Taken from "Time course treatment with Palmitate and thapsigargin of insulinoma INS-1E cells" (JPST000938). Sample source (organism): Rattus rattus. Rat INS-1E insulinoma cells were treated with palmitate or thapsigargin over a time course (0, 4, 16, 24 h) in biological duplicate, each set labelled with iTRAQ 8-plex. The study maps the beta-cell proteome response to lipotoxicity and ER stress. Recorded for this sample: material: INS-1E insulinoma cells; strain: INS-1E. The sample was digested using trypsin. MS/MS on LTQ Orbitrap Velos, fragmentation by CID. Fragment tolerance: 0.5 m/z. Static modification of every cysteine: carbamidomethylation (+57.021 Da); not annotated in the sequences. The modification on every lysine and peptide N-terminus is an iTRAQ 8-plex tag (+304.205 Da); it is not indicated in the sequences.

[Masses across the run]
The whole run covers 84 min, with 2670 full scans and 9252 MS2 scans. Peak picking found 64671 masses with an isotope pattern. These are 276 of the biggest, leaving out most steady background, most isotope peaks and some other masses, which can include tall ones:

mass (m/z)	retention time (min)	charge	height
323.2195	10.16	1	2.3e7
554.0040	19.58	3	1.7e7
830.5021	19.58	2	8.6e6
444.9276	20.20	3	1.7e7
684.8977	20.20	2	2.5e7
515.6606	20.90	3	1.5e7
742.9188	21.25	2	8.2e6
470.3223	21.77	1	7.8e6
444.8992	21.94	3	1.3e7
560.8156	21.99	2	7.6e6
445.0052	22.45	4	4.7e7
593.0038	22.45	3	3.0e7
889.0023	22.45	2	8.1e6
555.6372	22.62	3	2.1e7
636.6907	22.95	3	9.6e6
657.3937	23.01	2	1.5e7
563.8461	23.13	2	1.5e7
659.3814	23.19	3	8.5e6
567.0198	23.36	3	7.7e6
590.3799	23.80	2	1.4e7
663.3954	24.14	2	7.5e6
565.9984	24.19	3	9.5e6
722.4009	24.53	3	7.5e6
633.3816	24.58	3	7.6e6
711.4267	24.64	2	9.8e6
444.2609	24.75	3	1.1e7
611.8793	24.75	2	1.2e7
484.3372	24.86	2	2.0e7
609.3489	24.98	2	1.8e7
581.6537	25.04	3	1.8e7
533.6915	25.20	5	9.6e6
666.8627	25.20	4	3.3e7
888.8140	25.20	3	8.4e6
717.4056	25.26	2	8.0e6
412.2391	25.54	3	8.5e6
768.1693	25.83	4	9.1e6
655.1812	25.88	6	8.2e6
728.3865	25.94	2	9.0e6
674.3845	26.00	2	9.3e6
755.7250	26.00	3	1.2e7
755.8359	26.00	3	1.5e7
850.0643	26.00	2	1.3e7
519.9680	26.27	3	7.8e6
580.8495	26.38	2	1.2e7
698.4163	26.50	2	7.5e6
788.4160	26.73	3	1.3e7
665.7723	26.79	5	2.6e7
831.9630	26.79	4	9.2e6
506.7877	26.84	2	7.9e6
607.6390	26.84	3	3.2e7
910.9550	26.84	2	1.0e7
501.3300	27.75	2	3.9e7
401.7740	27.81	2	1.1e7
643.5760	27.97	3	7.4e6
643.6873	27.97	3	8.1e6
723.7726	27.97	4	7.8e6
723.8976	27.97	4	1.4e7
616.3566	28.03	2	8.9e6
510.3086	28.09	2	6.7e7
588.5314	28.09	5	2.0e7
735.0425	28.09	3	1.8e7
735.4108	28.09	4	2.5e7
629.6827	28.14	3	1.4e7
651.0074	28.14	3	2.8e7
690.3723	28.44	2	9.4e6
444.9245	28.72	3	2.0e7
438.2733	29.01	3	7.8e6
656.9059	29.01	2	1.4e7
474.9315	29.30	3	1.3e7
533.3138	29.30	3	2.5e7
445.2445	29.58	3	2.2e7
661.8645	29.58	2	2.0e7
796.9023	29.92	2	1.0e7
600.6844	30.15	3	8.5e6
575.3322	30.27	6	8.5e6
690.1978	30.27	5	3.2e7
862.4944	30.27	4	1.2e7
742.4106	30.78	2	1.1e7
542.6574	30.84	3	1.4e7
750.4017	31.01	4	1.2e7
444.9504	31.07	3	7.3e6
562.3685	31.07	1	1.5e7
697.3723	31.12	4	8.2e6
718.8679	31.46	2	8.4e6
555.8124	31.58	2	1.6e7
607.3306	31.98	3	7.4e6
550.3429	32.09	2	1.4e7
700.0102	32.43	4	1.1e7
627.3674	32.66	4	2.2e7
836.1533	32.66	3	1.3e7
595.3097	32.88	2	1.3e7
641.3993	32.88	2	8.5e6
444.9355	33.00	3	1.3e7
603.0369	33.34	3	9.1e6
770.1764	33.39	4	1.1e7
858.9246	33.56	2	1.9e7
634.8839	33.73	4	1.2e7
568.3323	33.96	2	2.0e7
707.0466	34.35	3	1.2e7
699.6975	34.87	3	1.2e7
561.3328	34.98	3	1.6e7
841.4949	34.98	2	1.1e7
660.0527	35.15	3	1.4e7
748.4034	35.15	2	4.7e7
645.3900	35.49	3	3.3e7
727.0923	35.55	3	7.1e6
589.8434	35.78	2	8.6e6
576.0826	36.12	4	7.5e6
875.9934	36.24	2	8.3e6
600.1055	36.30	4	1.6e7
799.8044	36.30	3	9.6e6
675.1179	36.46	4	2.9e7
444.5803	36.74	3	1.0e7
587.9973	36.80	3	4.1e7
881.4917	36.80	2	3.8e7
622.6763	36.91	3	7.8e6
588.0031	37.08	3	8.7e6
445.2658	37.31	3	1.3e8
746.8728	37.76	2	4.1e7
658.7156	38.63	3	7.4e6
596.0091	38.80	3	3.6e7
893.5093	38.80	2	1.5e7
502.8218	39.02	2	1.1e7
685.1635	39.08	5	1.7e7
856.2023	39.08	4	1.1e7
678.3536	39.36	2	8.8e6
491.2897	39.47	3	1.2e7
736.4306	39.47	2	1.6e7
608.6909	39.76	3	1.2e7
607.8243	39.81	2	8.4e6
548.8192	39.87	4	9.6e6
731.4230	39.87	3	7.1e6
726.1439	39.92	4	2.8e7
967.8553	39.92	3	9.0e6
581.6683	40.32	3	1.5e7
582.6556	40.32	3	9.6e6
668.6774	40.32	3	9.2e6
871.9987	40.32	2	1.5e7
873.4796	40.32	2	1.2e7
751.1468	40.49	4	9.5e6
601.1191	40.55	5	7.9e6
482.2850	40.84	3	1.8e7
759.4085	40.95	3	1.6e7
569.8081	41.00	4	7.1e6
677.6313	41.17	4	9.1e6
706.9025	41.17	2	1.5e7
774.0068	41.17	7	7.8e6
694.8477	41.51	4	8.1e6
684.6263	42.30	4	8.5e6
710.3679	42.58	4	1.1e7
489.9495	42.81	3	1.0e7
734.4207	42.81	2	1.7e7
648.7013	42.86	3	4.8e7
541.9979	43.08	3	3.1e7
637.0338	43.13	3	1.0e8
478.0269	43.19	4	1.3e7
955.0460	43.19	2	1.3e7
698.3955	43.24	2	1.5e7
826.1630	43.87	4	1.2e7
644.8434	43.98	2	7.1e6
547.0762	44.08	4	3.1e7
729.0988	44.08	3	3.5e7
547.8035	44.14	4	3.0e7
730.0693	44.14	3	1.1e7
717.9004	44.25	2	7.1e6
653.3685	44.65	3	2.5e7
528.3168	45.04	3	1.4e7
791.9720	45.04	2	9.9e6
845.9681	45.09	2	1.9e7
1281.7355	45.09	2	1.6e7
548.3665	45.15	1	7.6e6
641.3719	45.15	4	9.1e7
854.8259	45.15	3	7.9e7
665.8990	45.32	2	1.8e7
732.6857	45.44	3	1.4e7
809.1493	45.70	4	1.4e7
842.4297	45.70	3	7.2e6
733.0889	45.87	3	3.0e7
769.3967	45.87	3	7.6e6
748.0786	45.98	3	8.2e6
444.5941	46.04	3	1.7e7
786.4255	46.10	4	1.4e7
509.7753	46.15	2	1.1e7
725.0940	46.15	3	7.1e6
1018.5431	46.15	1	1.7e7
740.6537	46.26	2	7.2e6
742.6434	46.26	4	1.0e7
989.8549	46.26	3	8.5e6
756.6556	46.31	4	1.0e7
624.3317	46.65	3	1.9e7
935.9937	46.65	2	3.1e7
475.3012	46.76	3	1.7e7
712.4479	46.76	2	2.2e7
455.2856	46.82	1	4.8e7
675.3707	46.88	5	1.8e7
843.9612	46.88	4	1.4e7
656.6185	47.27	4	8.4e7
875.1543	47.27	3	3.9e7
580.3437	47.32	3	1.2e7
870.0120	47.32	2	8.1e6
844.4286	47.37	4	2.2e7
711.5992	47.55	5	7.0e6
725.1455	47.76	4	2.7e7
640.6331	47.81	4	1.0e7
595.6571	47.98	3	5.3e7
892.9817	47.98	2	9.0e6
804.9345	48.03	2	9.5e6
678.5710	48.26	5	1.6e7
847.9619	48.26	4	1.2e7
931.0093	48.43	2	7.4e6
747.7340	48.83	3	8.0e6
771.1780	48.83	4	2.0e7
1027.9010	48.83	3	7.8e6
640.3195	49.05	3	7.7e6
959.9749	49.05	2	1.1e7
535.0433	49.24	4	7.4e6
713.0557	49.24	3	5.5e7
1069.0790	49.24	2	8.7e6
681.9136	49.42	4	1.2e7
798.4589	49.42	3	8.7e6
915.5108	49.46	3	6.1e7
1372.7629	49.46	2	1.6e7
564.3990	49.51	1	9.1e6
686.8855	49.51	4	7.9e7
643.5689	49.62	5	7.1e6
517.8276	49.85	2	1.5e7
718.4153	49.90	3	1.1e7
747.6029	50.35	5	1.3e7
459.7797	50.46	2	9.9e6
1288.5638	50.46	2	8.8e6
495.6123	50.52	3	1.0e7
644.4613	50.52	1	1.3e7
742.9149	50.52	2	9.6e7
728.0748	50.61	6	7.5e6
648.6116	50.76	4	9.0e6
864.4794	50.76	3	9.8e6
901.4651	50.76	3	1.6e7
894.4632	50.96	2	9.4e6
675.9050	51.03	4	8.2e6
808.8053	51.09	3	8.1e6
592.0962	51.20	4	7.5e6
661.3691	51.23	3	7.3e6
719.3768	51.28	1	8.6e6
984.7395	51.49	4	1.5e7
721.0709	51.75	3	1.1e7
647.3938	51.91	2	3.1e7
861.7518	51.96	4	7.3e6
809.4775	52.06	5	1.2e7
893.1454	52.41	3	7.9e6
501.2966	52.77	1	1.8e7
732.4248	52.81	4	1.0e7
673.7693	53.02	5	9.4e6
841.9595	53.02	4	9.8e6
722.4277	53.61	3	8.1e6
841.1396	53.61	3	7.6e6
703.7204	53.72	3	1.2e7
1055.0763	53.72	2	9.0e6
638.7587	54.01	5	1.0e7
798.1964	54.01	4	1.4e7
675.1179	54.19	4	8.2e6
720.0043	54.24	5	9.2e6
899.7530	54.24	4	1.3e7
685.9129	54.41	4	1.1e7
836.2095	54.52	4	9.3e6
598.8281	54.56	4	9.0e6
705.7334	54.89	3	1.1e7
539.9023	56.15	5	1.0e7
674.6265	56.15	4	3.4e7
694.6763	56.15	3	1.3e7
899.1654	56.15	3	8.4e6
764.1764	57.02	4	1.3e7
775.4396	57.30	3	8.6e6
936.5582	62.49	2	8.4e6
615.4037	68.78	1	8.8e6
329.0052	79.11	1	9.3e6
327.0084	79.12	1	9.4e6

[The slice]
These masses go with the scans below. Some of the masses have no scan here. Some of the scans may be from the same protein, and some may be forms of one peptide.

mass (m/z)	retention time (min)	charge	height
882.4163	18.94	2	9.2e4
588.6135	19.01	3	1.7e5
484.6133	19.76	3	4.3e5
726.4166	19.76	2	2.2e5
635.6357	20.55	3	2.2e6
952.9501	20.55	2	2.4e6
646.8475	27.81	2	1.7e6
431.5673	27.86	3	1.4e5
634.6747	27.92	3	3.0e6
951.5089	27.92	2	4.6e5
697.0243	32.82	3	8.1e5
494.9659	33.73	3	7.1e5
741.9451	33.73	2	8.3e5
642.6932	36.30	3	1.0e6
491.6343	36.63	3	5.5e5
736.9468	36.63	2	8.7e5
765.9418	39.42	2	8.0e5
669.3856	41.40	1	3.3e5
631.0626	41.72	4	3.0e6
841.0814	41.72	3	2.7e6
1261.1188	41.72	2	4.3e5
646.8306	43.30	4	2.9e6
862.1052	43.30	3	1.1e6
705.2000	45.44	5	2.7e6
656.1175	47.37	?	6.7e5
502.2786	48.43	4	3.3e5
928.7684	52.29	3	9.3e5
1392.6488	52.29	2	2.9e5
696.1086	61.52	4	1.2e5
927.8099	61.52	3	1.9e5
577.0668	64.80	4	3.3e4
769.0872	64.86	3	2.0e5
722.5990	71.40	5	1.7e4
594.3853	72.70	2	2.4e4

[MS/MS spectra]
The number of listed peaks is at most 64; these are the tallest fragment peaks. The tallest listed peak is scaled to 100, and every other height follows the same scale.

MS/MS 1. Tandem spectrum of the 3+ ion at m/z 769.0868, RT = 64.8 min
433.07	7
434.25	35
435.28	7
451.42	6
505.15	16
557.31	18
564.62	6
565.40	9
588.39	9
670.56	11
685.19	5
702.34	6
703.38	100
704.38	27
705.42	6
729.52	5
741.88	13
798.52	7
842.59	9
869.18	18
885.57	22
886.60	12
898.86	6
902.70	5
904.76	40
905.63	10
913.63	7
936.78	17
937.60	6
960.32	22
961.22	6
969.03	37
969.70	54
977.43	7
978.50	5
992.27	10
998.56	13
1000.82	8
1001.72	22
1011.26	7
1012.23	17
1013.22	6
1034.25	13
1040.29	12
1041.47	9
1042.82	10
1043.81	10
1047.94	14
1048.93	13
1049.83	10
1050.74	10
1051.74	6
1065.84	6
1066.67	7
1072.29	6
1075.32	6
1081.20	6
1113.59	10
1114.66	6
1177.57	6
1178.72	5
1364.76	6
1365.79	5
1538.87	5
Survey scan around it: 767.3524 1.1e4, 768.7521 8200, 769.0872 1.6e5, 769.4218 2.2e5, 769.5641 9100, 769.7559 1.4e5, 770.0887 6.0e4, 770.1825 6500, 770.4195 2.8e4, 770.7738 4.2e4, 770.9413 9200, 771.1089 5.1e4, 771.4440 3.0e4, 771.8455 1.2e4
Rank 1: EAM(+15.99)DPIAELLSQLSGVRR (fairly confident, 90%)
Protein: E3 ubiquitin-protein ligase KCMF1 (Kcmf1, A0A0G2JX46, Rattus norvegicus)
Annotated peaks: 434.25 = b1, 885.57 = y8-NH3, 557.31 = y5-NH3, 936.78 = y17++, 505.15 = b2, 998.56 = y9-NH3, 886.60 = y8-NH3 iso1, 977.43 = b6, 798.52 = y7-NH3, 435.28 = b1 iso1, 702.34 = b10++, 1177.57 = b8, 902.70 = y8, 978.50 = b6 iso1, 1178.72 = b8 iso1, 1538.87 = y14

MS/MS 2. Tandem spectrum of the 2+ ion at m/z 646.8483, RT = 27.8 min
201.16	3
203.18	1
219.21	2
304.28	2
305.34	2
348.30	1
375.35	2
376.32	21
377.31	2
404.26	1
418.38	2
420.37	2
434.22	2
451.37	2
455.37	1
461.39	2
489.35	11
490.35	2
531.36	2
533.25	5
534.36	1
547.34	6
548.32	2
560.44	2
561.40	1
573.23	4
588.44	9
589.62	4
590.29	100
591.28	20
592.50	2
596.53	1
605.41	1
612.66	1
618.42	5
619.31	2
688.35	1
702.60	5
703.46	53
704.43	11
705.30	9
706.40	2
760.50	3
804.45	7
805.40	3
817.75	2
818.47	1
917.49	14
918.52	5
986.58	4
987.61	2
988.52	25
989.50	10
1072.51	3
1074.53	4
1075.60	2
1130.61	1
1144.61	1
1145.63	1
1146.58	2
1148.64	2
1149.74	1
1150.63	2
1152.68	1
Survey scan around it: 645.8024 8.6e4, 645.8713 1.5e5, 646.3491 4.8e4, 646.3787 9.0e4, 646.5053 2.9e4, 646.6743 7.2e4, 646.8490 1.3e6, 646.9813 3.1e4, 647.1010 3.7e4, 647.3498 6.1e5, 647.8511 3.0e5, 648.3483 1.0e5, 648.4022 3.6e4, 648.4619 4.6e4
Rank 1: ALVDGPCTR (confident, 99%)
Protein: Large ribosomal subunit protein eL14 (Rpl14, Q63507, Rattus norvegicus)
Annotated peaks: 590.29 = y5, 703.46 = b4, 376.32 = b1, 591.28 = y5 iso1, 917.49 = y8, 489.35 = b2, 704.43 = b4 iso1, 705.30 = y6, 588.44 = b3, 804.45 = y7, 533.25 = y4, 918.52 = y8 iso1, 573.23 = y5-NH3, 589.62 = b3 iso1, 760.50 = b5, 805.40 = y7 iso1, 461.39 = a2, 706.40 = y6 iso1, 490.35 = b2 iso1, 377.31 = b1 iso1, 534.36 = y4 iso1

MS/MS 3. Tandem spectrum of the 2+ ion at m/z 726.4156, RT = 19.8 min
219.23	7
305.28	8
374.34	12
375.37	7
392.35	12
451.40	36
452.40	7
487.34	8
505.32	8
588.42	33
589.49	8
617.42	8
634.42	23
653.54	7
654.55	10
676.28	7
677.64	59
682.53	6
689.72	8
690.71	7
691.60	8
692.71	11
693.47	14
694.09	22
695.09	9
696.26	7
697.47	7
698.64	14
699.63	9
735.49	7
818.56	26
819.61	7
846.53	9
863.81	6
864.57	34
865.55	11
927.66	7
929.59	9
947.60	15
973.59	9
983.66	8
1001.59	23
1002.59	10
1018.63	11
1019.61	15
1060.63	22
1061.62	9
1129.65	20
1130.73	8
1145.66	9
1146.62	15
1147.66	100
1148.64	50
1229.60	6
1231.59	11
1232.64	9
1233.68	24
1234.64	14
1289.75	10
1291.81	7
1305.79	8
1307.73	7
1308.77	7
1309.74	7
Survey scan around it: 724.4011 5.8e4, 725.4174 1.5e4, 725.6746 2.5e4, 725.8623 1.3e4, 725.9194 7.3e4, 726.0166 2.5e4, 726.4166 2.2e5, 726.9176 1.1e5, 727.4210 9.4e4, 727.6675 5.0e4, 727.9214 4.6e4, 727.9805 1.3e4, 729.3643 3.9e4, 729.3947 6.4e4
Rank 1: SLETEHK (confident, 99%)
Protein: Dolichyl-diphosphooligosaccharide--protein glycosyltransferase subunit 1 (Rpn1, P07153, Rattus norvegicus)
Annotated peaks: 451.40 = y1, 864.57 = b5, 588.42 = y2, 818.56 = y4, 1001.59 = b6, 634.42 = b3, 1060.63 = y6, 947.60 = y5, 392.35 = b1, 865.55 = b5 iso1, 1002.59 = b6 iso1, 973.59 = a6, 846.53 = b5-H2O, 929.59 = y5-H2O, 1061.62 = y6 iso1, 487.34 = b2-H2O, 617.42 = b3-NH3, 505.32 = b2, 589.49 = y2 iso1, 983.66 = b6-H2O, 452.40 = y1 iso1, 819.61 = y4 iso1, 735.49 = b4

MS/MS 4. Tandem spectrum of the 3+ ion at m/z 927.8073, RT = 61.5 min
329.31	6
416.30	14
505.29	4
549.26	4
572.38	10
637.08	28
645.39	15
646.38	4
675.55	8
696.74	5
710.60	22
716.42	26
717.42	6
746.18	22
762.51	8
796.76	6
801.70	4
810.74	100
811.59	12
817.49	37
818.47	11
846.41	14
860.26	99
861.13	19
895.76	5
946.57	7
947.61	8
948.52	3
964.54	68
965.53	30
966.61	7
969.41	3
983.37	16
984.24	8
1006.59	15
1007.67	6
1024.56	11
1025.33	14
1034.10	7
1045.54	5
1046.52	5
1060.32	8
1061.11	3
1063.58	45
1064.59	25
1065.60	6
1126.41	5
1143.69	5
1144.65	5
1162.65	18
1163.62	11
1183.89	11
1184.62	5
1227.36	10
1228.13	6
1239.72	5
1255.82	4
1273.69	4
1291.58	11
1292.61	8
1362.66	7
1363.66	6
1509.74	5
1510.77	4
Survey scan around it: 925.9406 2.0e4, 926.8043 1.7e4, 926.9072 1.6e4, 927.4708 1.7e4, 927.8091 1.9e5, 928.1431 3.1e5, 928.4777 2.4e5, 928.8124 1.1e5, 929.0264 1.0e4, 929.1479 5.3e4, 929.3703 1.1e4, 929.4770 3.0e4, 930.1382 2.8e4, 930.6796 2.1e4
Rank 1: SLGISPFHEFAEVVFTANDSGPR (confident, 99%)
Protein: Transthyretin (TTR, O46375, Bos taurus), a common contaminant
Annotated peaks: 810.74 = b12++, 860.26 = b13++, 964.54 = y9, 1063.58 = y10, 817.49 = y8, 965.53 = y9 iso1, 637.08 = b9++, 716.42 = y7, 1064.59 = y10 iso1, 710.60 = b10++, 746.18 = b11++, 1162.65 = y11, 983.37 = b15++, 1006.59 = b7, 645.39 = y6, 416.30 = y4, 1291.58 = y12, 1163.62 = y11 iso1, 818.47 = y8 iso1, 1183.89 = b19++, 1024.56 = b16-H2O++, 572.38 = b8++, 1227.36 = b20++, 1060.32 = b17-H2O++, 1292.61 = y12 iso1, 675.55 = b4, 762.51 = b5, 1362.66 = y13, 946.57 = y9-H2O, 717.42 = y7 iso1, 329.31 = y3, 1007.67 = b7 iso1, 1363.66 = y13 iso1, 1144.65 = y11-H2O, 1143.69 = b8, 1046.52 = y10-NH3, 1126.41 = b18++, 1509.74 = y14, 1510.77 = y14 iso1, 1273.69 = y12-H2O, 505.29 = b2

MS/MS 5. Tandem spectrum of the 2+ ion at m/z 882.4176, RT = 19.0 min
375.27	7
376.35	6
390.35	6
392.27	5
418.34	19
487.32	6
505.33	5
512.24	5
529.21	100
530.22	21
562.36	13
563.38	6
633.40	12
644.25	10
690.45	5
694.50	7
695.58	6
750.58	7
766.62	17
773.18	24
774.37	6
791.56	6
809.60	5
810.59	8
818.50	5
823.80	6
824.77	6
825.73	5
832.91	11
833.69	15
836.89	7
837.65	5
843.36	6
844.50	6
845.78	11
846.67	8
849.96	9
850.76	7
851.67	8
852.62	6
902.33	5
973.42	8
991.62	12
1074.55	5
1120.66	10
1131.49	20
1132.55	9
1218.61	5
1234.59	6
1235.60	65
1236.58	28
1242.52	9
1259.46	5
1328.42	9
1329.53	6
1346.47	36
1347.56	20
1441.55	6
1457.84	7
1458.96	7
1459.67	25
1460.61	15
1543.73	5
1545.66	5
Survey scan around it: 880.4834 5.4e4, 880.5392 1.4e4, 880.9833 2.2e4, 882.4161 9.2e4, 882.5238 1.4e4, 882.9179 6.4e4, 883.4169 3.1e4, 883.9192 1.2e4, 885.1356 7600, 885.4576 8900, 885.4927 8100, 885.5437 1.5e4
Rank 1: LSQGTAEEDHGCR (confident, 99%)
Protein: C-type mannose receptor 2 (Mrc2, Q4TU93, Rattus norvegicus)
Annotated peaks: 529.21 = y4, 1235.60 = b9, 1346.47 = y12, 1236.58 = b9 iso1, 773.18 = y6, 530.22 = y4 iso1, 1131.49 = y10, 1347.56 = y12 iso1, 418.34 = b1, 991.62 = b7, 633.40 = b3, 1120.66 = b8, 644.25 = y5, 1242.52 = y11-NH3, 1132.55 = y10 iso1, 973.42 = y8, 791.56 = b5, 487.32 = b2-H2O, 844.50 = b6-H2O, 390.35 = a1, 1218.61 = b9-NH3, 512.24 = y4-NH3, 902.33 = y7, 392.27 = y3, 690.45 = b4, 1074.55 = y9, 505.33 = b2, 1259.46 = y11

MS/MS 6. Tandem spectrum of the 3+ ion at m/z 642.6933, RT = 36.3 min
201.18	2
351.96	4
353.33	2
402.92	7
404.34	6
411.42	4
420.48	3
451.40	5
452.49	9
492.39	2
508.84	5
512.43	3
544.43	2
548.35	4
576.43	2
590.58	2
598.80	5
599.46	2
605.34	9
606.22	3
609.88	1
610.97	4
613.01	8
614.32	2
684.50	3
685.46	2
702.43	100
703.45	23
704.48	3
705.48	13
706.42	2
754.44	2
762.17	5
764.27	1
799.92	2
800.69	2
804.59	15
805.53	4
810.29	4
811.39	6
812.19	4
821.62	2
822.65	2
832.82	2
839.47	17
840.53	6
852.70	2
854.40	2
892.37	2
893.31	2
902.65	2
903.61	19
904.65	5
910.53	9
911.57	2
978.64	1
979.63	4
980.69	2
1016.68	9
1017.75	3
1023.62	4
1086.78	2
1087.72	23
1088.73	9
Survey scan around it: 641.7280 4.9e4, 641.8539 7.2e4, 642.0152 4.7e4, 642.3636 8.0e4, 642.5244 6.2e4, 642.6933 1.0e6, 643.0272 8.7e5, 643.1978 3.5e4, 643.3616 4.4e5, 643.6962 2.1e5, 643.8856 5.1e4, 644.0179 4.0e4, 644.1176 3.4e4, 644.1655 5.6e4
Rank 1: VTAEVVLAHPGGGSTAR (confident, 99%)
Protein: Dolichyl-diphosphooligosaccharide--protein glycosyltransferase subunit 1 (Rpn1, P07153, Rattus norvegicus)
Annotated peaks: 702.43 = y8, 703.45 = y8 iso1, 1087.72 = b8, 903.61 = b6, 839.47 = y9, 804.59 = b5, 705.48 = b4, 910.53 = y10, 605.34 = y7, 1016.68 = b7, 1088.73 = b8 iso1, 452.49 = b6++, 613.01 = b9++, 840.53 = y9 iso1, 404.34 = b1, 762.17 = y16++, 904.65 = b6 iso1, 548.35 = y6, 1023.62 = y11, 351.96 = y8++, 805.53 = b5 iso1, 1017.75 = b7 iso1, 420.48 = y9++, 512.43 = y11++, 606.22 = y7 iso1, 911.57 = y10 iso1, 706.42 = b4 iso1, 576.43 = b3

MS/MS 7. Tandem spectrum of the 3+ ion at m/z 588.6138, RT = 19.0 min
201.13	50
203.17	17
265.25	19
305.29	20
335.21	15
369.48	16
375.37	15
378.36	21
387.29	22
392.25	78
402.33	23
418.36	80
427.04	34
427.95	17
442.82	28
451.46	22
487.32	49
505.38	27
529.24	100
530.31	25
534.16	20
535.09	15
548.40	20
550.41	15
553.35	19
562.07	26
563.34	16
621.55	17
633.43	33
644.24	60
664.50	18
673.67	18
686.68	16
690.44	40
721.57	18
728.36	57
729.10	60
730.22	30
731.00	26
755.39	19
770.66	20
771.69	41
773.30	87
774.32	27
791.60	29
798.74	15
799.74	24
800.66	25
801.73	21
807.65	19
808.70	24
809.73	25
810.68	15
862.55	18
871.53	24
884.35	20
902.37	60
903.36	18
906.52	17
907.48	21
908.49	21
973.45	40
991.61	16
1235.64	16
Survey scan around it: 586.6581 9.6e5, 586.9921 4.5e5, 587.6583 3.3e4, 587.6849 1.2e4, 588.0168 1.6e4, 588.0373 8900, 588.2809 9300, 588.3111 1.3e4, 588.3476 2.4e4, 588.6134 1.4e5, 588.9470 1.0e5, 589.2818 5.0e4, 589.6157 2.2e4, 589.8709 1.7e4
The same neutral mass as scan 5, in a different charge state and at about the same time. Recurring here: that scan's b7, b9, y3, y4, y5, y6, y7 and y8.
Rank 1: LSQGTAEEDHGCR (confident, 99%)
Protein: C-type mannose receptor 2 (Mrc2, Q4TU93, Rattus norvegicus)
Annotated peaks: 529.24 = y4, 773.30 = y6, 418.36 = b1, 392.25 = y3, 902.37 = y7, 644.24 = y5, 487.32 = y8++ or b2-H2O, 973.45 = y8, 690.44 = b4, 633.43 = b3, 791.60 = b5, 442.82 = y7-H2O++, 774.32 = y6 iso1, 505.38 = b2, 530.31 = y4 iso1, 387.29 = y6++, 884.35 = y7-H2O, 265.25 = y4++, 673.67 = y12++, 862.55 = b6, 903.36 = y7 iso1, 1235.64 = b9, 991.61 = b7, 335.21 = y2

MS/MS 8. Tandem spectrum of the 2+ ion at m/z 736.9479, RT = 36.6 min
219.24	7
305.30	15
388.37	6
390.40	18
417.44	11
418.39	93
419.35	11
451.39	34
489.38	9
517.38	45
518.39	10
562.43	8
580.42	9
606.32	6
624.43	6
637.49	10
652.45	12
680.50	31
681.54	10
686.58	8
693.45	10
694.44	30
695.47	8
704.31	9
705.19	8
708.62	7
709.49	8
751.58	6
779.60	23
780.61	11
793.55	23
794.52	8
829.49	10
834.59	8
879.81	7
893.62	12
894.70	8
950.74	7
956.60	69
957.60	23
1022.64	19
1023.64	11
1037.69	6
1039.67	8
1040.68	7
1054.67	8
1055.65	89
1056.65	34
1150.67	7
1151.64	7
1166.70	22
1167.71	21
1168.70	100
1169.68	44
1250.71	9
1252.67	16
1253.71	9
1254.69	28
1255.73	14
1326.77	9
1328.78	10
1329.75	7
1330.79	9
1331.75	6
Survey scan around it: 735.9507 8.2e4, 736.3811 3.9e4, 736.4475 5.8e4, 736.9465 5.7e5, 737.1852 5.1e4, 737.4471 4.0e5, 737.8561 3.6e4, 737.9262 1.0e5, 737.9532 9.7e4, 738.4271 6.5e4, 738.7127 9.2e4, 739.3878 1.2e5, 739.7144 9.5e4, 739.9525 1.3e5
Rank 1: IVYVNEK (confident, 99%)
Protein: Carboxypeptidase E (Cpe, P15087, Rattus norvegicus)
Annotated peaks: 418.39 = b1, 1055.65 = y6, 956.60 = y5, 517.38 = b2, 1056.65 = y6 iso1, 451.39 = y1, 680.50 = b3, 694.44 = y3, 779.60 = b4, 793.55 = y4, 957.60 = y5 iso1, 1022.64 = b6, 390.40 = a1, 893.62 = b5, 652.45 = a3, 1023.64 = b6 iso1, 419.35 = b1 iso1, 780.61 = b4 iso1, 681.54 = b3 iso1, 518.39 = b2 iso1, 580.42 = y2, 489.38 = a2, 794.52 = y4 iso1, 695.47 = y3 iso1, 894.70 = b5 iso1, 562.43 = y2-H2O, 751.58 = a4, 388.37 = y4-H2O++, 1037.69 = y6-H2O

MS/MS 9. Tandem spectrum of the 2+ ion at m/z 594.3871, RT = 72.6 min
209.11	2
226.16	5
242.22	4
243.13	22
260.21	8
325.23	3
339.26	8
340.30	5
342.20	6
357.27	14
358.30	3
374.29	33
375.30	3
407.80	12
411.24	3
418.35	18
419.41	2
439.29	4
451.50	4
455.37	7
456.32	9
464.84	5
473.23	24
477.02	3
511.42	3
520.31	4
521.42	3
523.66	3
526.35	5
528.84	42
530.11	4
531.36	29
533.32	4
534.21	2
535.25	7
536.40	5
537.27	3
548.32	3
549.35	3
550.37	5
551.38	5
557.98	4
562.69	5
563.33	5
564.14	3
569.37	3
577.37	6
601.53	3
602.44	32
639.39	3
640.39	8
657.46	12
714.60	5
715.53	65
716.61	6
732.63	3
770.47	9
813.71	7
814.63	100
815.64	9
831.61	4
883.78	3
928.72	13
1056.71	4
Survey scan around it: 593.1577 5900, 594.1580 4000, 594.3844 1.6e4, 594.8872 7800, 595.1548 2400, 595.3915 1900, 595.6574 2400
Rank 1: LLALVNQL (confident, 99%)
Protein: DNA mismatch repair protein (Msh6, D4A0U9, Rattus norvegicus)
Annotated peaks: 814.63 = b5, 715.53 = b4, 374.29 = y3, 602.44 = b3, 531.36 = b2, 473.23 = y4, 243.13 = y2-NH3, 418.35 = b1, 357.27 = y3-NH3, 928.72 = b6, 657.46 = y6, 456.32 = y4-NH3, 770.47 = y7, 815.64 = b5 iso1, 260.21 = y2, 640.39 = y6-NH3, 716.61 = b4 iso1, 242.22 = y2-H2O, 1056.71 = b7, 375.30 = y3 iso1, 358.30 = y3-NH3 iso1, 639.39 = y6-H2O, 569.37 = y5-NH3, 419.41 = b1 iso1

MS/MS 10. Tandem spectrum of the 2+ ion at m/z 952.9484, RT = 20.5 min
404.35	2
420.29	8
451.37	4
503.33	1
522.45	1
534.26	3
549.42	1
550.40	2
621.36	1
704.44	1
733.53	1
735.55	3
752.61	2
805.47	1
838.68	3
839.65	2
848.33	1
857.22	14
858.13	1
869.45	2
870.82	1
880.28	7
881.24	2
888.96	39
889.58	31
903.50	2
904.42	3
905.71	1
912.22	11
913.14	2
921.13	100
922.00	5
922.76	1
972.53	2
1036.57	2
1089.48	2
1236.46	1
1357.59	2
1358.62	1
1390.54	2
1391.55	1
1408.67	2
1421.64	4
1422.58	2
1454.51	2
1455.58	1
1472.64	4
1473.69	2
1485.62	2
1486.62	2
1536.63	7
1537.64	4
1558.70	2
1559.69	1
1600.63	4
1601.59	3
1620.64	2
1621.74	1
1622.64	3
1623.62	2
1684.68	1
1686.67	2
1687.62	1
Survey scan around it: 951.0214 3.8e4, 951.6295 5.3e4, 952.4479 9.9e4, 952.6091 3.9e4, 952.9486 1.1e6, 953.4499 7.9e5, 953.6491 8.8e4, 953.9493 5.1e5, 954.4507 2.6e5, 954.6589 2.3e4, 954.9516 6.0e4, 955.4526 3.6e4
Rank 1: DNSTM(+15.99)GYM(+31.99)MAK (doubtful, 25%); alternatively DNSTM(+15.99)GYMM(+31.99)AK (doubtful, 15%); alternatively something unlisted (tentative, 60%)
Protein: Heat shock protein HSP 90-beta (Hsp90ab1, P34058, Rattus norvegicus), if the peptide is right
Annotated peaks (top candidate): 420.29 = b1, 451.37 = y1, 534.26 = b2, 869.45 = b5, 1089.48 = b7, 1454.51 = b10, 1485.62 = y10, 1486.62 = y10 iso1, 1455.58 = b10 iso1

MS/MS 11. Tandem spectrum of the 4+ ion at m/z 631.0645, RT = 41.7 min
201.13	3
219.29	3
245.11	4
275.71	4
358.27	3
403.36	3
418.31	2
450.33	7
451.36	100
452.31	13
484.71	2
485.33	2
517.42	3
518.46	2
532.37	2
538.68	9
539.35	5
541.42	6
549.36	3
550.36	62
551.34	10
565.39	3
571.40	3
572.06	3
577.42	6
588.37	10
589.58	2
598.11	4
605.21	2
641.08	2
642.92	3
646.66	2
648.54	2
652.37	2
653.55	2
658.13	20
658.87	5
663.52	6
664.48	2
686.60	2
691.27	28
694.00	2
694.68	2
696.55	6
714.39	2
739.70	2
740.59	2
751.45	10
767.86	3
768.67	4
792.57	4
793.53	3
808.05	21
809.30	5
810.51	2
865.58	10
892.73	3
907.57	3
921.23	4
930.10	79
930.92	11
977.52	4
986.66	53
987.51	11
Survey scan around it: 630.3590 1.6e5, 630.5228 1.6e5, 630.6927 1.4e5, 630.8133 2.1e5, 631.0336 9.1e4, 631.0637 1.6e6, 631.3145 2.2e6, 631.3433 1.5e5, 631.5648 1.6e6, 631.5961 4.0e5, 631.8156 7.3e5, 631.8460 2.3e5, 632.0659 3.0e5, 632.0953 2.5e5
Rank 1: HM(+15.99)SEFM(+15.99)QCNLDELVK (confident, 99%)
Protein: Proteasome subunit alpha type-1 (Psma1, P18420, Rattus norvegicus)
Annotated peaks: 451.36 = y1, 930.10 = b12++, 550.36 = y2, 986.66 = b13++, 808.05 = b10++, 452.31 = y1 iso1, 551.34 = y2 iso1, 751.45 = b9++, 865.58 = b11++, 663.52 = y3, 792.57 = y4, 907.57 = y5, 664.48 = y3 iso1

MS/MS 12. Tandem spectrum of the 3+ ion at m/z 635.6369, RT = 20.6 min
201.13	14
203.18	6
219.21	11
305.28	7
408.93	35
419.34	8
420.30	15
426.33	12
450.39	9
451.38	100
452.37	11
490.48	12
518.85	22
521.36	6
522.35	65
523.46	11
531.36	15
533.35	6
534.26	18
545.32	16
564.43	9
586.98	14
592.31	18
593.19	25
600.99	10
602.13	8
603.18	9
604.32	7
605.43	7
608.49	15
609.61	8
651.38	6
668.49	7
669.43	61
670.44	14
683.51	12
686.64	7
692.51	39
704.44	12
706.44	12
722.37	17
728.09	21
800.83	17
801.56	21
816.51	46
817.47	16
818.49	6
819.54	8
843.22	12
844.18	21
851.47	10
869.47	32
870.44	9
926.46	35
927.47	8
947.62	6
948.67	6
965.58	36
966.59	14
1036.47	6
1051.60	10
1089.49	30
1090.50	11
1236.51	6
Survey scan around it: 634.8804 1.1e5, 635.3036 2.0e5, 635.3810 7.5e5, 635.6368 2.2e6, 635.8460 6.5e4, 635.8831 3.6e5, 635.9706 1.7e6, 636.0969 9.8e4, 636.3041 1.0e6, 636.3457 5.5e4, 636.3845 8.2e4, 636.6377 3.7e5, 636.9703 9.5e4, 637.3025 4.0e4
Rank 1: DNSTM(+15.99)GYMM(+31.99)AK (leaning, 65%); alternatively DNSTM(+15.99)GYM(+31.99)MAK (doubtful, 25%)
Protein: Heat shock protein HSP 90-beta (Hsp90ab1, P34058, Rattus norvegicus)
Annotated peaks (top candidate): 451.38 = y1, 522.35 = y2, 816.51 = y4, 692.51 = b9++, 408.93 = y4++, 926.46 = b6, 869.47 = b5, 1089.49 = b7, 518.85 = y6++, 728.09 = b10++, 534.26 = b2, 592.31 = y7++, 722.37 = b4, 545.32 = b7++, 817.47 = y4 iso1, 420.30 = b1, 426.33 = b5-H2O++, 704.44 = b4-H2O, 490.48 = y5++, 683.51 = b9-H2O++, 1090.50 = b7 iso1, 452.37 = y1 iso1, 523.46 = y2 iso1, 870.44 = b5 iso1, 927.47 = b6 iso1, 668.49 = y3-NH3, 686.64 = y9++, 1036.47 = y6

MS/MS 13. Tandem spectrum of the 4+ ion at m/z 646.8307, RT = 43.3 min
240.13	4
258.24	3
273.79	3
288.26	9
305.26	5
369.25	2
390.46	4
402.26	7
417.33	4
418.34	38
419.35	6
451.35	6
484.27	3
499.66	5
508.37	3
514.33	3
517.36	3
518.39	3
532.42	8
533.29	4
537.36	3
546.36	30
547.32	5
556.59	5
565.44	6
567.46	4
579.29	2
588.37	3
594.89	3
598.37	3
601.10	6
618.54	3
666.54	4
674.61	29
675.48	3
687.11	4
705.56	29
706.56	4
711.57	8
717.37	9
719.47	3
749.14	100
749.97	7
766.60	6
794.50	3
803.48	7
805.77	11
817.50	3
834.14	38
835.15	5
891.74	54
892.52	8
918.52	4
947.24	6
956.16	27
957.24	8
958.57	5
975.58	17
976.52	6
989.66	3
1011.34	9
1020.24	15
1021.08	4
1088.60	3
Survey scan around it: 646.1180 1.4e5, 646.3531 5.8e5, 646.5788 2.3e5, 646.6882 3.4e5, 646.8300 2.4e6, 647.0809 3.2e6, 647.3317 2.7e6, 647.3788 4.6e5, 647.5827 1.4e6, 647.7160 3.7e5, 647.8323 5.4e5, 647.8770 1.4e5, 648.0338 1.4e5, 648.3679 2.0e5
Rank 1: LQQEDGISFEYHRYPELR (confident, 99%)
Protein: Carboxypeptidase E (Cpe, P15087, Rattus norvegicus)
Annotated peaks: 749.14 = y11++, 891.74 = y14++, 834.14 = y13++, 418.34 = b1, 546.36 = b2, 705.56 = y10++, 674.61 = y16-H2O+++ or b3, 956.16 = y15++, 975.58 = b6, 1020.24 = y16++, 805.77 = y12++, 288.26 = y2, 1011.34 = y16-H2O++ or y16-NH3++, 803.48 = b4, 976.52 = b6 iso1, 419.35 = b1 iso1, 958.57 = b6-NH3, 547.32 = b2 iso1, 918.52 = b5, 417.33 = y3, 514.33 = y4, 518.39 = a2, 1088.60 = b7

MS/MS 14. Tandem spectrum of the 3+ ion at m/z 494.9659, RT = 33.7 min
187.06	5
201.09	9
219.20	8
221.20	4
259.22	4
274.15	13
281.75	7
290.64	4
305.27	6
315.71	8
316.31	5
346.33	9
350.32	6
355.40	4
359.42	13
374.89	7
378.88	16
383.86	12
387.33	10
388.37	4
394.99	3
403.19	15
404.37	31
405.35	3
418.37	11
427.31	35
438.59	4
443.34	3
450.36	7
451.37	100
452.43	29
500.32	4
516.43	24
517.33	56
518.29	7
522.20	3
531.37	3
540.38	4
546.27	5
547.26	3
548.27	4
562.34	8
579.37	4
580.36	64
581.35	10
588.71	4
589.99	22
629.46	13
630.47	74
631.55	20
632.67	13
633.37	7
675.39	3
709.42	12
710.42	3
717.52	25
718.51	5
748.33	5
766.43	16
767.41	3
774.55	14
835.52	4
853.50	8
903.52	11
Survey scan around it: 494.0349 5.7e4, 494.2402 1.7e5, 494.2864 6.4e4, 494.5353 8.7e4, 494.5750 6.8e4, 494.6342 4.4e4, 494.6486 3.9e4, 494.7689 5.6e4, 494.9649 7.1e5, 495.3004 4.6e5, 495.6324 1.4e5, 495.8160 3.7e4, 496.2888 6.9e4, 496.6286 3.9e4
Rank 1: VIISGEEK (fairly confident, 90%)
Protein: AMP deaminase 2 (Ampd2, Q02356, Rattus norvegicus)
Annotated peaks: 451.37 = y1, 630.47 = b3, 580.36 = y2, 427.31 = y5++, 404.37 = b1, 717.52 = b4, 631.55 = b3 iso1, 378.88 = b5-H2O++, 766.43 = y4, 774.55 = b5, 359.42 = b4++, 383.86 = y4++, 709.42 = y3, 903.52 = b6, 418.37 = y5-H2O++, 581.35 = y2 iso1, 315.71 = b3++, 562.34 = y2-H2O, 853.50 = y5, 718.51 = b4 iso1, 540.38 = y7++, 767.41 = y4 iso1, 405.35 = b1 iso1, 710.42 = y3 iso1, 443.34 = b6-H2O++

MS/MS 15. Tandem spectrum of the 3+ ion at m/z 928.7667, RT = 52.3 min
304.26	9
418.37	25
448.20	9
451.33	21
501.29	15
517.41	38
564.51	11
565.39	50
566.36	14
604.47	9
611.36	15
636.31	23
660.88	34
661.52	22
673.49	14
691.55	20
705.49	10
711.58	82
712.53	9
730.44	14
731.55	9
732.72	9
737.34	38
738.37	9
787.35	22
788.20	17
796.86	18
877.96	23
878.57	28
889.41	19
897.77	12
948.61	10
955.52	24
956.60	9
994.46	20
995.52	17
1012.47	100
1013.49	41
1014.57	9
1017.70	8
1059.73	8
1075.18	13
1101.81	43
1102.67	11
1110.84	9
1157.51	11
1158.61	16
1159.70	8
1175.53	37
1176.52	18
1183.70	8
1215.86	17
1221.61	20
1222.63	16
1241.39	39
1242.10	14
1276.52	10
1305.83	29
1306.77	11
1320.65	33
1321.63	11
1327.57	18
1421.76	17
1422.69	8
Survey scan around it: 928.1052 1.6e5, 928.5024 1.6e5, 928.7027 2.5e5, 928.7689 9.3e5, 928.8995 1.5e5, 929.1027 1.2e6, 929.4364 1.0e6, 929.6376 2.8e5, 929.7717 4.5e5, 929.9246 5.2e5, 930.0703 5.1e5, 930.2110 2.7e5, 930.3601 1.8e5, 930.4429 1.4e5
Rank 1: LVSSPCCIVTSTYGW(+31.99)TANM(+15.99)ER (fairly confident, 90%)
Protein: Heat shock protein HSP 90-beta (Hsp90ab1, P34058, Rattus norvegicus)
Annotated peaks: 1012.47 = y8, 711.58 = b10++, 565.39 = y4, 1101.81 = b17-H2O++, 1013.49 = y8 iso1, 1241.39 = b19++, 517.41 = b2, 737.34 = y6, 1175.53 = y9, 660.88 = b9++, 1320.65 = b9, 1305.83 = b20++, 418.37 = b1, 955.52 = y7, 877.96 = b13-H2O++, 636.31 = y5, 451.33 = y3, 691.55 = b4, 1221.61 = b8, 994.46 = y8-H2O, 1176.52 = y9 iso1, 1421.76 = b10, 1222.63 = b8 iso1, 566.36 = y4 iso1, 673.49 = b4-H2O or y11-H2O++, 1075.18 = b16++, 1321.63 = b9 iso1, 1157.51 = y9-H2O, 1276.52 = y10, 948.61 = b6, 738.37 = y6 iso1, 304.26 = y2, 604.47 = b3, 1110.84 = b17++, 956.60 = y7 iso1, 1422.69 = b10 iso1

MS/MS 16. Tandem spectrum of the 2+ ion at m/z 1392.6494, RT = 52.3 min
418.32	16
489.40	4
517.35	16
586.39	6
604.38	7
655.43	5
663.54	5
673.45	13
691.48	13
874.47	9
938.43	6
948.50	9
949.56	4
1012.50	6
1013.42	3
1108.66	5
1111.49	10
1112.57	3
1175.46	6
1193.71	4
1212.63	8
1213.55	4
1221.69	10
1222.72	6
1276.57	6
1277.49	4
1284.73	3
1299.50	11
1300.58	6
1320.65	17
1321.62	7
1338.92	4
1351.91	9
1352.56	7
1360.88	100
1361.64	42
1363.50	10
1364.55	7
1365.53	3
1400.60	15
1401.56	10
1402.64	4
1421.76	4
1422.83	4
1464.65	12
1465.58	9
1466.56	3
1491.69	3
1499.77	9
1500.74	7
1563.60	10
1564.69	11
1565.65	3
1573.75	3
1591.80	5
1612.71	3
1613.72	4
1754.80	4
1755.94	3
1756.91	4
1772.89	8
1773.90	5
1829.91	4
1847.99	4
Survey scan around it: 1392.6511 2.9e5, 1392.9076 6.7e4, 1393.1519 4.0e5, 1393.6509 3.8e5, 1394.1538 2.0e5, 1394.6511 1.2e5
Same neutral mass as scan 15, in a different charge state and at about the same time. Shared peaks include that scan's b4, b6, b8, b9, b10, y8, y9 and y10.
Rank 1: LVSSPCCIVTSTYGW(+31.99)TANM(+15.99)ER (leaning, 80%); alternatively something unlisted (doubtful, 20%)
Protein: Heat shock protein HSP 90-beta (Hsp90ab1, P34058, Rattus norvegicus), if the peptide is right
Annotated peaks: 1320.65 = b9, 517.35 = b2, 418.32 = b1, 691.48 = b4, 673.45 = b4-H2O, 1464.65 = y12, 1564.69 = y13 iso1, 1221.69 = b8, 1563.60 = y13, 1363.50 = y11, 948.50 = b6, 1465.58 = y12 iso1, 1772.89 = b13, 604.38 = b3, 1321.62 = b9 iso1, 1364.55 = y11 iso1, 1175.46 = y9, 1222.72 = b8 iso1, 1276.57 = y10, 586.39 = b3-H2O, 938.43 = y7-NH3, 1012.50 = y8, 1108.66 = b7, 1773.90 = b13 iso1, 1591.80 = b12-H2O, 663.54 = a4, 949.56 = b6 iso1, 489.40 = a2, 1422.83 = b10 iso1, 1421.76 = b10, 1277.49 = y10 iso1, 1193.71 = a8, 1829.91 = b14, 1754.80 = b13-H2O, 1755.94 = b13-H2O iso1, 1491.69 = b11-NH3, 1013.42 = y8 iso1

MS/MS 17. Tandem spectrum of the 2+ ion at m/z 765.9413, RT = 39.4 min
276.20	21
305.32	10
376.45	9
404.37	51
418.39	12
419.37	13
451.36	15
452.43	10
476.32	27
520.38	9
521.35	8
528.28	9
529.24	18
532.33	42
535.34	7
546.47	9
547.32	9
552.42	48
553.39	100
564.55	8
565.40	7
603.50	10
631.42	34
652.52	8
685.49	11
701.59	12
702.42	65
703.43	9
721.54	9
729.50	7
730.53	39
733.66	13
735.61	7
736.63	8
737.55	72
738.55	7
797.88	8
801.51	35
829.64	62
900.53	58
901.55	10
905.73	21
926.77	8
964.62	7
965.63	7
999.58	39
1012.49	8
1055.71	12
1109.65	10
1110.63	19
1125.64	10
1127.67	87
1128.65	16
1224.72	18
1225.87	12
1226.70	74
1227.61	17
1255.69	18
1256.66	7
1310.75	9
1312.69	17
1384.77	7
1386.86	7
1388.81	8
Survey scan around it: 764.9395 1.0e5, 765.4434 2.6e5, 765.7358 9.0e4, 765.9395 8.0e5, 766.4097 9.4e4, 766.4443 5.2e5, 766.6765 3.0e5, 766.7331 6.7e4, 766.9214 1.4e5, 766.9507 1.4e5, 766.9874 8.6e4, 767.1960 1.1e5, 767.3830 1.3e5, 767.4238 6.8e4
Rank 1: VQVVVPEAETR (confident, 99%)
Protein: Nodal modulator 1 (Nomo1, D3ZSA9, Rattus norvegicus)
Annotated peaks: 1127.67 = y10, 702.42 = y6, 829.64 = b5, 900.53 = y8, 404.37 = b1, 532.33 = b2, 730.53 = b4, 999.58 = y9, 801.51 = y7, 631.42 = b3, 476.32 = y4, 276.20 = y2, 1110.63 = y10-NH3, 1255.69 = b9, 1128.65 = y10 iso1, 1055.71 = b7, 1109.65 = y10-H2O or b8-NH3, 901.55 = y8 iso1, 603.50 = a3, 703.43 = y6 iso1, 376.45 = a1, 564.55 = y10++, 926.77 = b6, 1256.66 = b9 iso1

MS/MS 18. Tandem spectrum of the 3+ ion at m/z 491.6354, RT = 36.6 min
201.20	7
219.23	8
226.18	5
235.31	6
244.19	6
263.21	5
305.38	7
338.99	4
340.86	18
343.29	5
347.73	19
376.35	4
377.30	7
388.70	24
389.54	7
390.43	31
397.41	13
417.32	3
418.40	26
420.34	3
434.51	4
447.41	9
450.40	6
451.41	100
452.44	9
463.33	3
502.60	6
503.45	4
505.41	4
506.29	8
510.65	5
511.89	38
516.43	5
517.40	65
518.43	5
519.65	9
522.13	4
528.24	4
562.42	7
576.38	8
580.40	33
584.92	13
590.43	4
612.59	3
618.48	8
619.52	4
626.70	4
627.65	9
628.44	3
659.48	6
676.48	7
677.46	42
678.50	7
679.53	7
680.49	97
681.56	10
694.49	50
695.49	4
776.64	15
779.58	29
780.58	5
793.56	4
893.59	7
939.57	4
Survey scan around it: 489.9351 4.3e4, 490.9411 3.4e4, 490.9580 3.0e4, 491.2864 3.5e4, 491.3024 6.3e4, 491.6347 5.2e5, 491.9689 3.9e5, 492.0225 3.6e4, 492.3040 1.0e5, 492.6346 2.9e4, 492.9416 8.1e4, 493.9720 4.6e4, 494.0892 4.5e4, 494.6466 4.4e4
The same neutral mass as scan 8, in a different charge state and at about the same time. Shared peaks include scan 8's b2, b3, b4, b5, y1, y2, y3 and y4.
Rank 1: IVYVNEK (confident, 99%)
Protein: Carboxypeptidase E (Cpe, P15087, Rattus norvegicus)
Annotated peaks: 451.41 = y1, 680.49 = b3, 517.40 = b2, 694.49 = y3, 677.46 = y3-NH3, 511.89 = b6++, 580.40 = y2, 390.43 = b4++ or a1, 779.58 = b4, 418.40 = b1, 347.73 = y3++, 340.86 = b3++, 397.41 = y4++, 681.56 = b3 iso1, 452.44 = y1 iso1, 447.41 = b5++, 562.42 = y2-H2O, 676.48 = y3-H2O, 893.59 = b5, 678.50 = y3-NH3 iso1, 780.58 = b4 iso1, 518.43 = b2 iso1, 695.49 = y3 iso1, 793.56 = y4

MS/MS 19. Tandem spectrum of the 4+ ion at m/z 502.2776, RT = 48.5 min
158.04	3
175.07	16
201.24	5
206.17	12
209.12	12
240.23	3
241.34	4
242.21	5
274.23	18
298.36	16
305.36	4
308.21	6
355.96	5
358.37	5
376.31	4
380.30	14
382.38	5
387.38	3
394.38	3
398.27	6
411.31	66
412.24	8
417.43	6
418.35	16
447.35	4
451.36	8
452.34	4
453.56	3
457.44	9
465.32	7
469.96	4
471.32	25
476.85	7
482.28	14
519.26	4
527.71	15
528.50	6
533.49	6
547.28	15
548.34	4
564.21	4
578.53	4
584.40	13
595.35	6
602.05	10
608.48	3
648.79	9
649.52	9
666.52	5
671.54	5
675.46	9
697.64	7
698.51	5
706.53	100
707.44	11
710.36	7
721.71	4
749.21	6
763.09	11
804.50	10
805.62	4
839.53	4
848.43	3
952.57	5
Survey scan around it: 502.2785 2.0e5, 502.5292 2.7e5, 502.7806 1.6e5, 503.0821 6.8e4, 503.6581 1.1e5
Rank 1: LEQEHLLEDIAHVR (confident, 99%)
Protein: Neurofilament heavy polypeptide (Nefh, P16884, Rattus norvegicus)
Annotated peaks: 706.53 = b9++, 411.31 = y3, 471.32 = b5++, 274.23 = y2, 418.35 = b1, 298.36 = y5++, 175.07 = y1, 547.28 = b2, 527.71 = b6++, 482.28 = y4, 584.40 = b7++, 206.17 = y3++, 763.09 = b10++, 602.05 = y10++, 804.50 = b4, 648.79 = b8++, 675.46 = b3, 412.24 = y3 iso1, 465.32 = y4-NH3, 710.36 = y6, 476.85 = y8++, 533.49 = y9++, 595.35 = y5, 666.52 = y11++, 952.57 = y8, 839.53 = y7, 548.34 = b2 iso1, 805.62 = b4 iso1

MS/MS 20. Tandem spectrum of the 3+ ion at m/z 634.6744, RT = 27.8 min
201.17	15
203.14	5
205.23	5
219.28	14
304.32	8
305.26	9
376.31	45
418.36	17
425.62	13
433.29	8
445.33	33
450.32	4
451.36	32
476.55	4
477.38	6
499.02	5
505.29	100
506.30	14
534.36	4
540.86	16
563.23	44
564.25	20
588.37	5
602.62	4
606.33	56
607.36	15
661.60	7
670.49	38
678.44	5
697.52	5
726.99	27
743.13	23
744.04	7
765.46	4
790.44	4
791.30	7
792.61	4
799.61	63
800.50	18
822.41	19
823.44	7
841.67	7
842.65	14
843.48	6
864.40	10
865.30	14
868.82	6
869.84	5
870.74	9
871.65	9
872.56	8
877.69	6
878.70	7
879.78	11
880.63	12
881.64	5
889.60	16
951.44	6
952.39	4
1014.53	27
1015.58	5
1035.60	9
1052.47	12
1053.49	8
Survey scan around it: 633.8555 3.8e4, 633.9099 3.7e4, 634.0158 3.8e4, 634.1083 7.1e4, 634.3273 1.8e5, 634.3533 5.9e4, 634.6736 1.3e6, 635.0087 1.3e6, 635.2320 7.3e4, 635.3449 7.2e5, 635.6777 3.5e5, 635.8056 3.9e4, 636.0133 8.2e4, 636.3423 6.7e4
Rank 1: LKTEGSDLCDR (confident, 99%)
Protein: Dolichyl-diphosphooligosaccharide--protein glycosyltransferase subunit 1 (Rpn1, P07153, Rattus norvegicus)
Annotated peaks: 563.23 = y4, 670.49 = b7++, 726.99 = b8++, 743.13 = y10++, 564.25 = y4 iso1, 822.41 = y7, 418.36 = b1, 540.86 = b4++, 1052.47 = y9, 864.40 = b10++, 433.29 = y3-NH3, 1053.49 = y9 iso1, 823.44 = y7 iso1, 951.44 = y8, 678.44 = y5, 952.39 = y8 iso1, 450.32 = y3, 765.46 = y6

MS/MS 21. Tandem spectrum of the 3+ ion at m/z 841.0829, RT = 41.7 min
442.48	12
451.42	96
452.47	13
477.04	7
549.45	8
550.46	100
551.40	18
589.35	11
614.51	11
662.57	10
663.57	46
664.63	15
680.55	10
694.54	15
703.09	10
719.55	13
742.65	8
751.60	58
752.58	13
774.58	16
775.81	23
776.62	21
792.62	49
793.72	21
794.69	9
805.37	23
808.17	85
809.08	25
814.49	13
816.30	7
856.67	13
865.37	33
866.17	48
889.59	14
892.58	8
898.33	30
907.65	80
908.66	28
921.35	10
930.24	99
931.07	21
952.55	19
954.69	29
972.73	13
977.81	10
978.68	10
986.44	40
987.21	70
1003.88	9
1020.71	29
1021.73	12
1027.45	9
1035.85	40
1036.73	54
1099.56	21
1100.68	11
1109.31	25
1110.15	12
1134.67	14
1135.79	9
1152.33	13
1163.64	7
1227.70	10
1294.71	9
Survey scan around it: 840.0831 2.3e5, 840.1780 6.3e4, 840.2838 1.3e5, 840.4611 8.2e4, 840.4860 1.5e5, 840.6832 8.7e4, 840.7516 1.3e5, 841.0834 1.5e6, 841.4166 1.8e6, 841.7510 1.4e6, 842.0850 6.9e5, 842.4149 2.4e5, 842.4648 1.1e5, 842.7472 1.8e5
Same neutral mass as scan 11, at another charge and at about the same time. The peaks in common include scan 11's b11++, b12++, b13++, y1, y2, y3, y4 and y5.
Rank 1: HM(+15.99)SEFM(+15.99)QCNLDELVK (confident, 99%)
Protein: Proteasome subunit alpha type-1 (Psma1, P18420, Rattus norvegicus)
Annotated peaks: 550.46 = y2, 930.24 = b12++, 451.42 = y1, 808.17 = b10++, 907.65 = y5, 751.60 = b9++, 792.62 = y4, 663.57 = y3, 986.44 = b13++, 1035.85 = b14++, 865.37 = b11++, 1020.71 = y6, 908.66 = y5 iso1, 793.72 = y4 iso1, 1099.56 = b6, 952.55 = b5, 551.40 = y2 iso1, 774.58 = y4-H2O, 694.54 = b8++, 664.63 = y3 iso1, 889.59 = y5-H2O, 1134.67 = y7, 452.47 = y1 iso1, 1021.73 = y6 iso1, 442.48 = b1, 589.35 = b2, 1100.68 = b6 iso1, 614.51 = b7++, 1227.70 = b7, 1135.79 = y7 iso1, 1294.71 = y8, 477.04 = b5++

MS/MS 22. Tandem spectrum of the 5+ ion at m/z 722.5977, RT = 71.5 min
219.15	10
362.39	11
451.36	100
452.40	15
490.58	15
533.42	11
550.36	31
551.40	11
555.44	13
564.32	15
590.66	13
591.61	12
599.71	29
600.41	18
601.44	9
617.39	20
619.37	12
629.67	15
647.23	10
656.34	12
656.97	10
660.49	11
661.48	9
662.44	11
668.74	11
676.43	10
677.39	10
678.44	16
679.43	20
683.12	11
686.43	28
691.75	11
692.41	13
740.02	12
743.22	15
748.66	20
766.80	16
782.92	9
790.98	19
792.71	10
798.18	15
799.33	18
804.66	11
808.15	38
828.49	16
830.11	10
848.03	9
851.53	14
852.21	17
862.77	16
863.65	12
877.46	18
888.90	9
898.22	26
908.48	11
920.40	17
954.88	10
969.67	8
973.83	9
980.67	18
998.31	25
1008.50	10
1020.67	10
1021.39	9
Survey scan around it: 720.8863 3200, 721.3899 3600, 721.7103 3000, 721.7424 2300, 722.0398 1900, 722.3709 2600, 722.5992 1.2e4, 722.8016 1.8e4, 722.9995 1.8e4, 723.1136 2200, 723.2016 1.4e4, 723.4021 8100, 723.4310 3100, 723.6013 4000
Rank 1: GPGTSFEFALAIVEALSGKDM(+15.99)ANQVK (confident, 99%)
Protein: Parkinson disease protein 7 homolog (Park7, O88767, Rattus norvegicus)
Annotated peaks: 451.36 = y1, 808.15 = y9++, 550.36 = y2, 686.43 = b5-H2O, 898.22 = b15++, 998.31 = b17++ or y22+++, 617.39 = b4, 862.77 = b14++, 678.44 = y3, 452.40 = y1 iso1, 798.18 = b13++, 851.53 = b6, 533.42 = y2-NH3, 551.40 = y2 iso1, 660.49 = y3-H2O, 676.43 = a5

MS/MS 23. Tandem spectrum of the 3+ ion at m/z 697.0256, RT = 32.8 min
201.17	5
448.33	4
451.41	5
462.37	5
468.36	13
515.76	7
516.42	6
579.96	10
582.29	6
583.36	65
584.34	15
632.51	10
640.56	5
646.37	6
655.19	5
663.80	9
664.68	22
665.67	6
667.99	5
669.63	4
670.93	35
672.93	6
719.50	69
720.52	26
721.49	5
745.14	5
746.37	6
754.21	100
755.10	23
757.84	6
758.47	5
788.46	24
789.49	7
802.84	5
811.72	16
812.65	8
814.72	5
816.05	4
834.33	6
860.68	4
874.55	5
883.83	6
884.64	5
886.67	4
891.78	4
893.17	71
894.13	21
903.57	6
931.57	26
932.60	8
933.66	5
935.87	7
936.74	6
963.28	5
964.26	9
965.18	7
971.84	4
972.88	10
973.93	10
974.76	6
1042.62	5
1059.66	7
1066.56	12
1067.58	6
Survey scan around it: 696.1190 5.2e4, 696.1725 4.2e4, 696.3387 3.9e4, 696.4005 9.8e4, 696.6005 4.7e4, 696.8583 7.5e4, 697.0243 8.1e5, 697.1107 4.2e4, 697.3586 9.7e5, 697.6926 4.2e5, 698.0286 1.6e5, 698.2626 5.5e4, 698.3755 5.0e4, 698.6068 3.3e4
Rank 1: YDYQRQPDSGISSIR (confident, 99%)
Protein: Dolichyl-diphosphooligosaccharide--protein glycosyltransferase subunit 1 (Rpn1, P07153, Rattus norvegicus)
Annotated peaks: 754.21 = y13++, 719.50 = y7, 583.36 = b2, 931.57 = y9, 720.52 = y7 iso1, 811.72 = y14++, 584.34 = b2 iso1, 468.36 = b1, 632.51 = y6, 579.96 = b6++, 932.60 = y9 iso1, 1059.66 = y10, 746.37 = b3, 874.55 = b4, 462.37 = y4, 1042.62 = y10-NH3

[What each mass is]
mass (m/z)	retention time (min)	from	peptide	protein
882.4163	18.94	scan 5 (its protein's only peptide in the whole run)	LSQGTAEEDHGCR	Mrc2 (rests on one peptide)
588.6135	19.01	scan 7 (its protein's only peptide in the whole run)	LSQGTAEEDHGCR	Mrc2 (rests on one peptide)
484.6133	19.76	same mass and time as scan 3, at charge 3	SLETEHK	Rpn1
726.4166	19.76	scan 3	SLETEHK	Rpn1
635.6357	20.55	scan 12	DNSTM(+15.99)GYMM(+31.99)AK (site uncertain)	Hsp90ab1
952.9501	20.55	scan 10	DNSTM(+15.99)GYM(+31.99)MAK (only a guess)	Hsp90ab1, if the peptide is right
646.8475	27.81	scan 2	ALVDGPCTR	Rpl14
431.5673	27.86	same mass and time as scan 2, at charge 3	ALVDGPCTR	Rpl14
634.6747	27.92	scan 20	LKTEGSDLCDR	Rpn1
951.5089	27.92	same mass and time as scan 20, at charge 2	LKTEGSDLCDR	Rpn1
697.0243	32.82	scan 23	YDYQRQPDSGISSIR	Rpn1
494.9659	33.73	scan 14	VIISGEEK	Ampd2
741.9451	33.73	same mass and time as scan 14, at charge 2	VIISGEEK	Ampd2
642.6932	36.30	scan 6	VTAEVVLAHPGGGSTAR	Rpn1
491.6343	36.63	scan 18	IVYVNEK	Cpe
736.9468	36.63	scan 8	IVYVNEK	Cpe
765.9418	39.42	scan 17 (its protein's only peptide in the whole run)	VQVVVPEAETR	Nomo1 (rests on one peptide)
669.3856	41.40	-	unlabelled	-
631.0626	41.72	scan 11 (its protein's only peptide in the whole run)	HM(+15.99)SEFM(+15.99)QCNLDELVK	Psma1 (rests on one peptide)
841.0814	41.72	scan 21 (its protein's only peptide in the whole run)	HM(+15.99)SEFM(+15.99)QCNLDELVK	Psma1 (rests on one peptide)
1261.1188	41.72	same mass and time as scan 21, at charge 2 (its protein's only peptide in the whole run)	HM(+15.99)SEFM(+15.99)QCNLDELVK	Psma1 (rests on one peptide)
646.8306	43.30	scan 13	LQQEDGISFEYHRYPELR	Cpe
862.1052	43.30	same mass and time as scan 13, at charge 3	LQQEDGISFEYHRYPELR	Cpe
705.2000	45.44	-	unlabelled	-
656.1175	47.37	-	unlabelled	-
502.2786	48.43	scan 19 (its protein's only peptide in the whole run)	LEQEHLLEDIAHVR	Nefh (rests on one peptide)
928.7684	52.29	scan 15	LVSSPCCIVTSTYGW(+31.99)TANM(+15.99)ER	Hsp90ab1
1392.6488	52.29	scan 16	LVSSPCCIVTSTYGW(+31.99)TANM(+15.99)ER (uncertain)	Hsp90ab1, if the peptide is right
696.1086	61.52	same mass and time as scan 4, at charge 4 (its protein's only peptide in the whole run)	SLGISPFHEFAEVVFTANDSGPR	TTR of Bos taurus, a contaminant (rests on one peptide)
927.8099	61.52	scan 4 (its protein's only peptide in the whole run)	SLGISPFHEFAEVVFTANDSGPR	TTR of Bos taurus, a contaminant (rests on one peptide)
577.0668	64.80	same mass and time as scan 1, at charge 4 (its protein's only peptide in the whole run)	EAM(+15.99)DPIAELLSQLSGVRR	Kcmf1 (rests on one peptide)
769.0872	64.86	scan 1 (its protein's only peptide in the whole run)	EAM(+15.99)DPIAELLSQLSGVRR	Kcmf1 (rests on one peptide)
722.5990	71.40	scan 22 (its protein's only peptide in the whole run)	GPGTSFEFALAIVEALSGKDM(+15.99)ANQVK	Park7 (rests on one peptide)
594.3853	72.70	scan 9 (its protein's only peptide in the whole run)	LLALVNQL	Msh6 (rests on one peptide)

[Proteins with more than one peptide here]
- Scans 3, 6, 20 and 23: 4 peptides of Dolichyl-diphosphooligosaccharide--protein glycosyltransferase subunit 1 (Rpn1, P07153, Rattus norvegicus). These scans cover residues 47-63, 262-276, 516-522 and 535-545 of its 605 residues.
- Scans 8, 13 and 18: 2 peptides of Carboxypeptidase E (Cpe, P15087, Rattus norvegicus). These scans cover residues 43-60 and 197-203 of its 476 residues.
- Scans 12 and 15: 2 peptides of Heat shock protein HSP 90-beta (Hsp90ab1, P34058, Rattus norvegicus). These scans cover residues 584-604 and 613-623 of its 724 residues. Scans 10 and 16 may belong here too.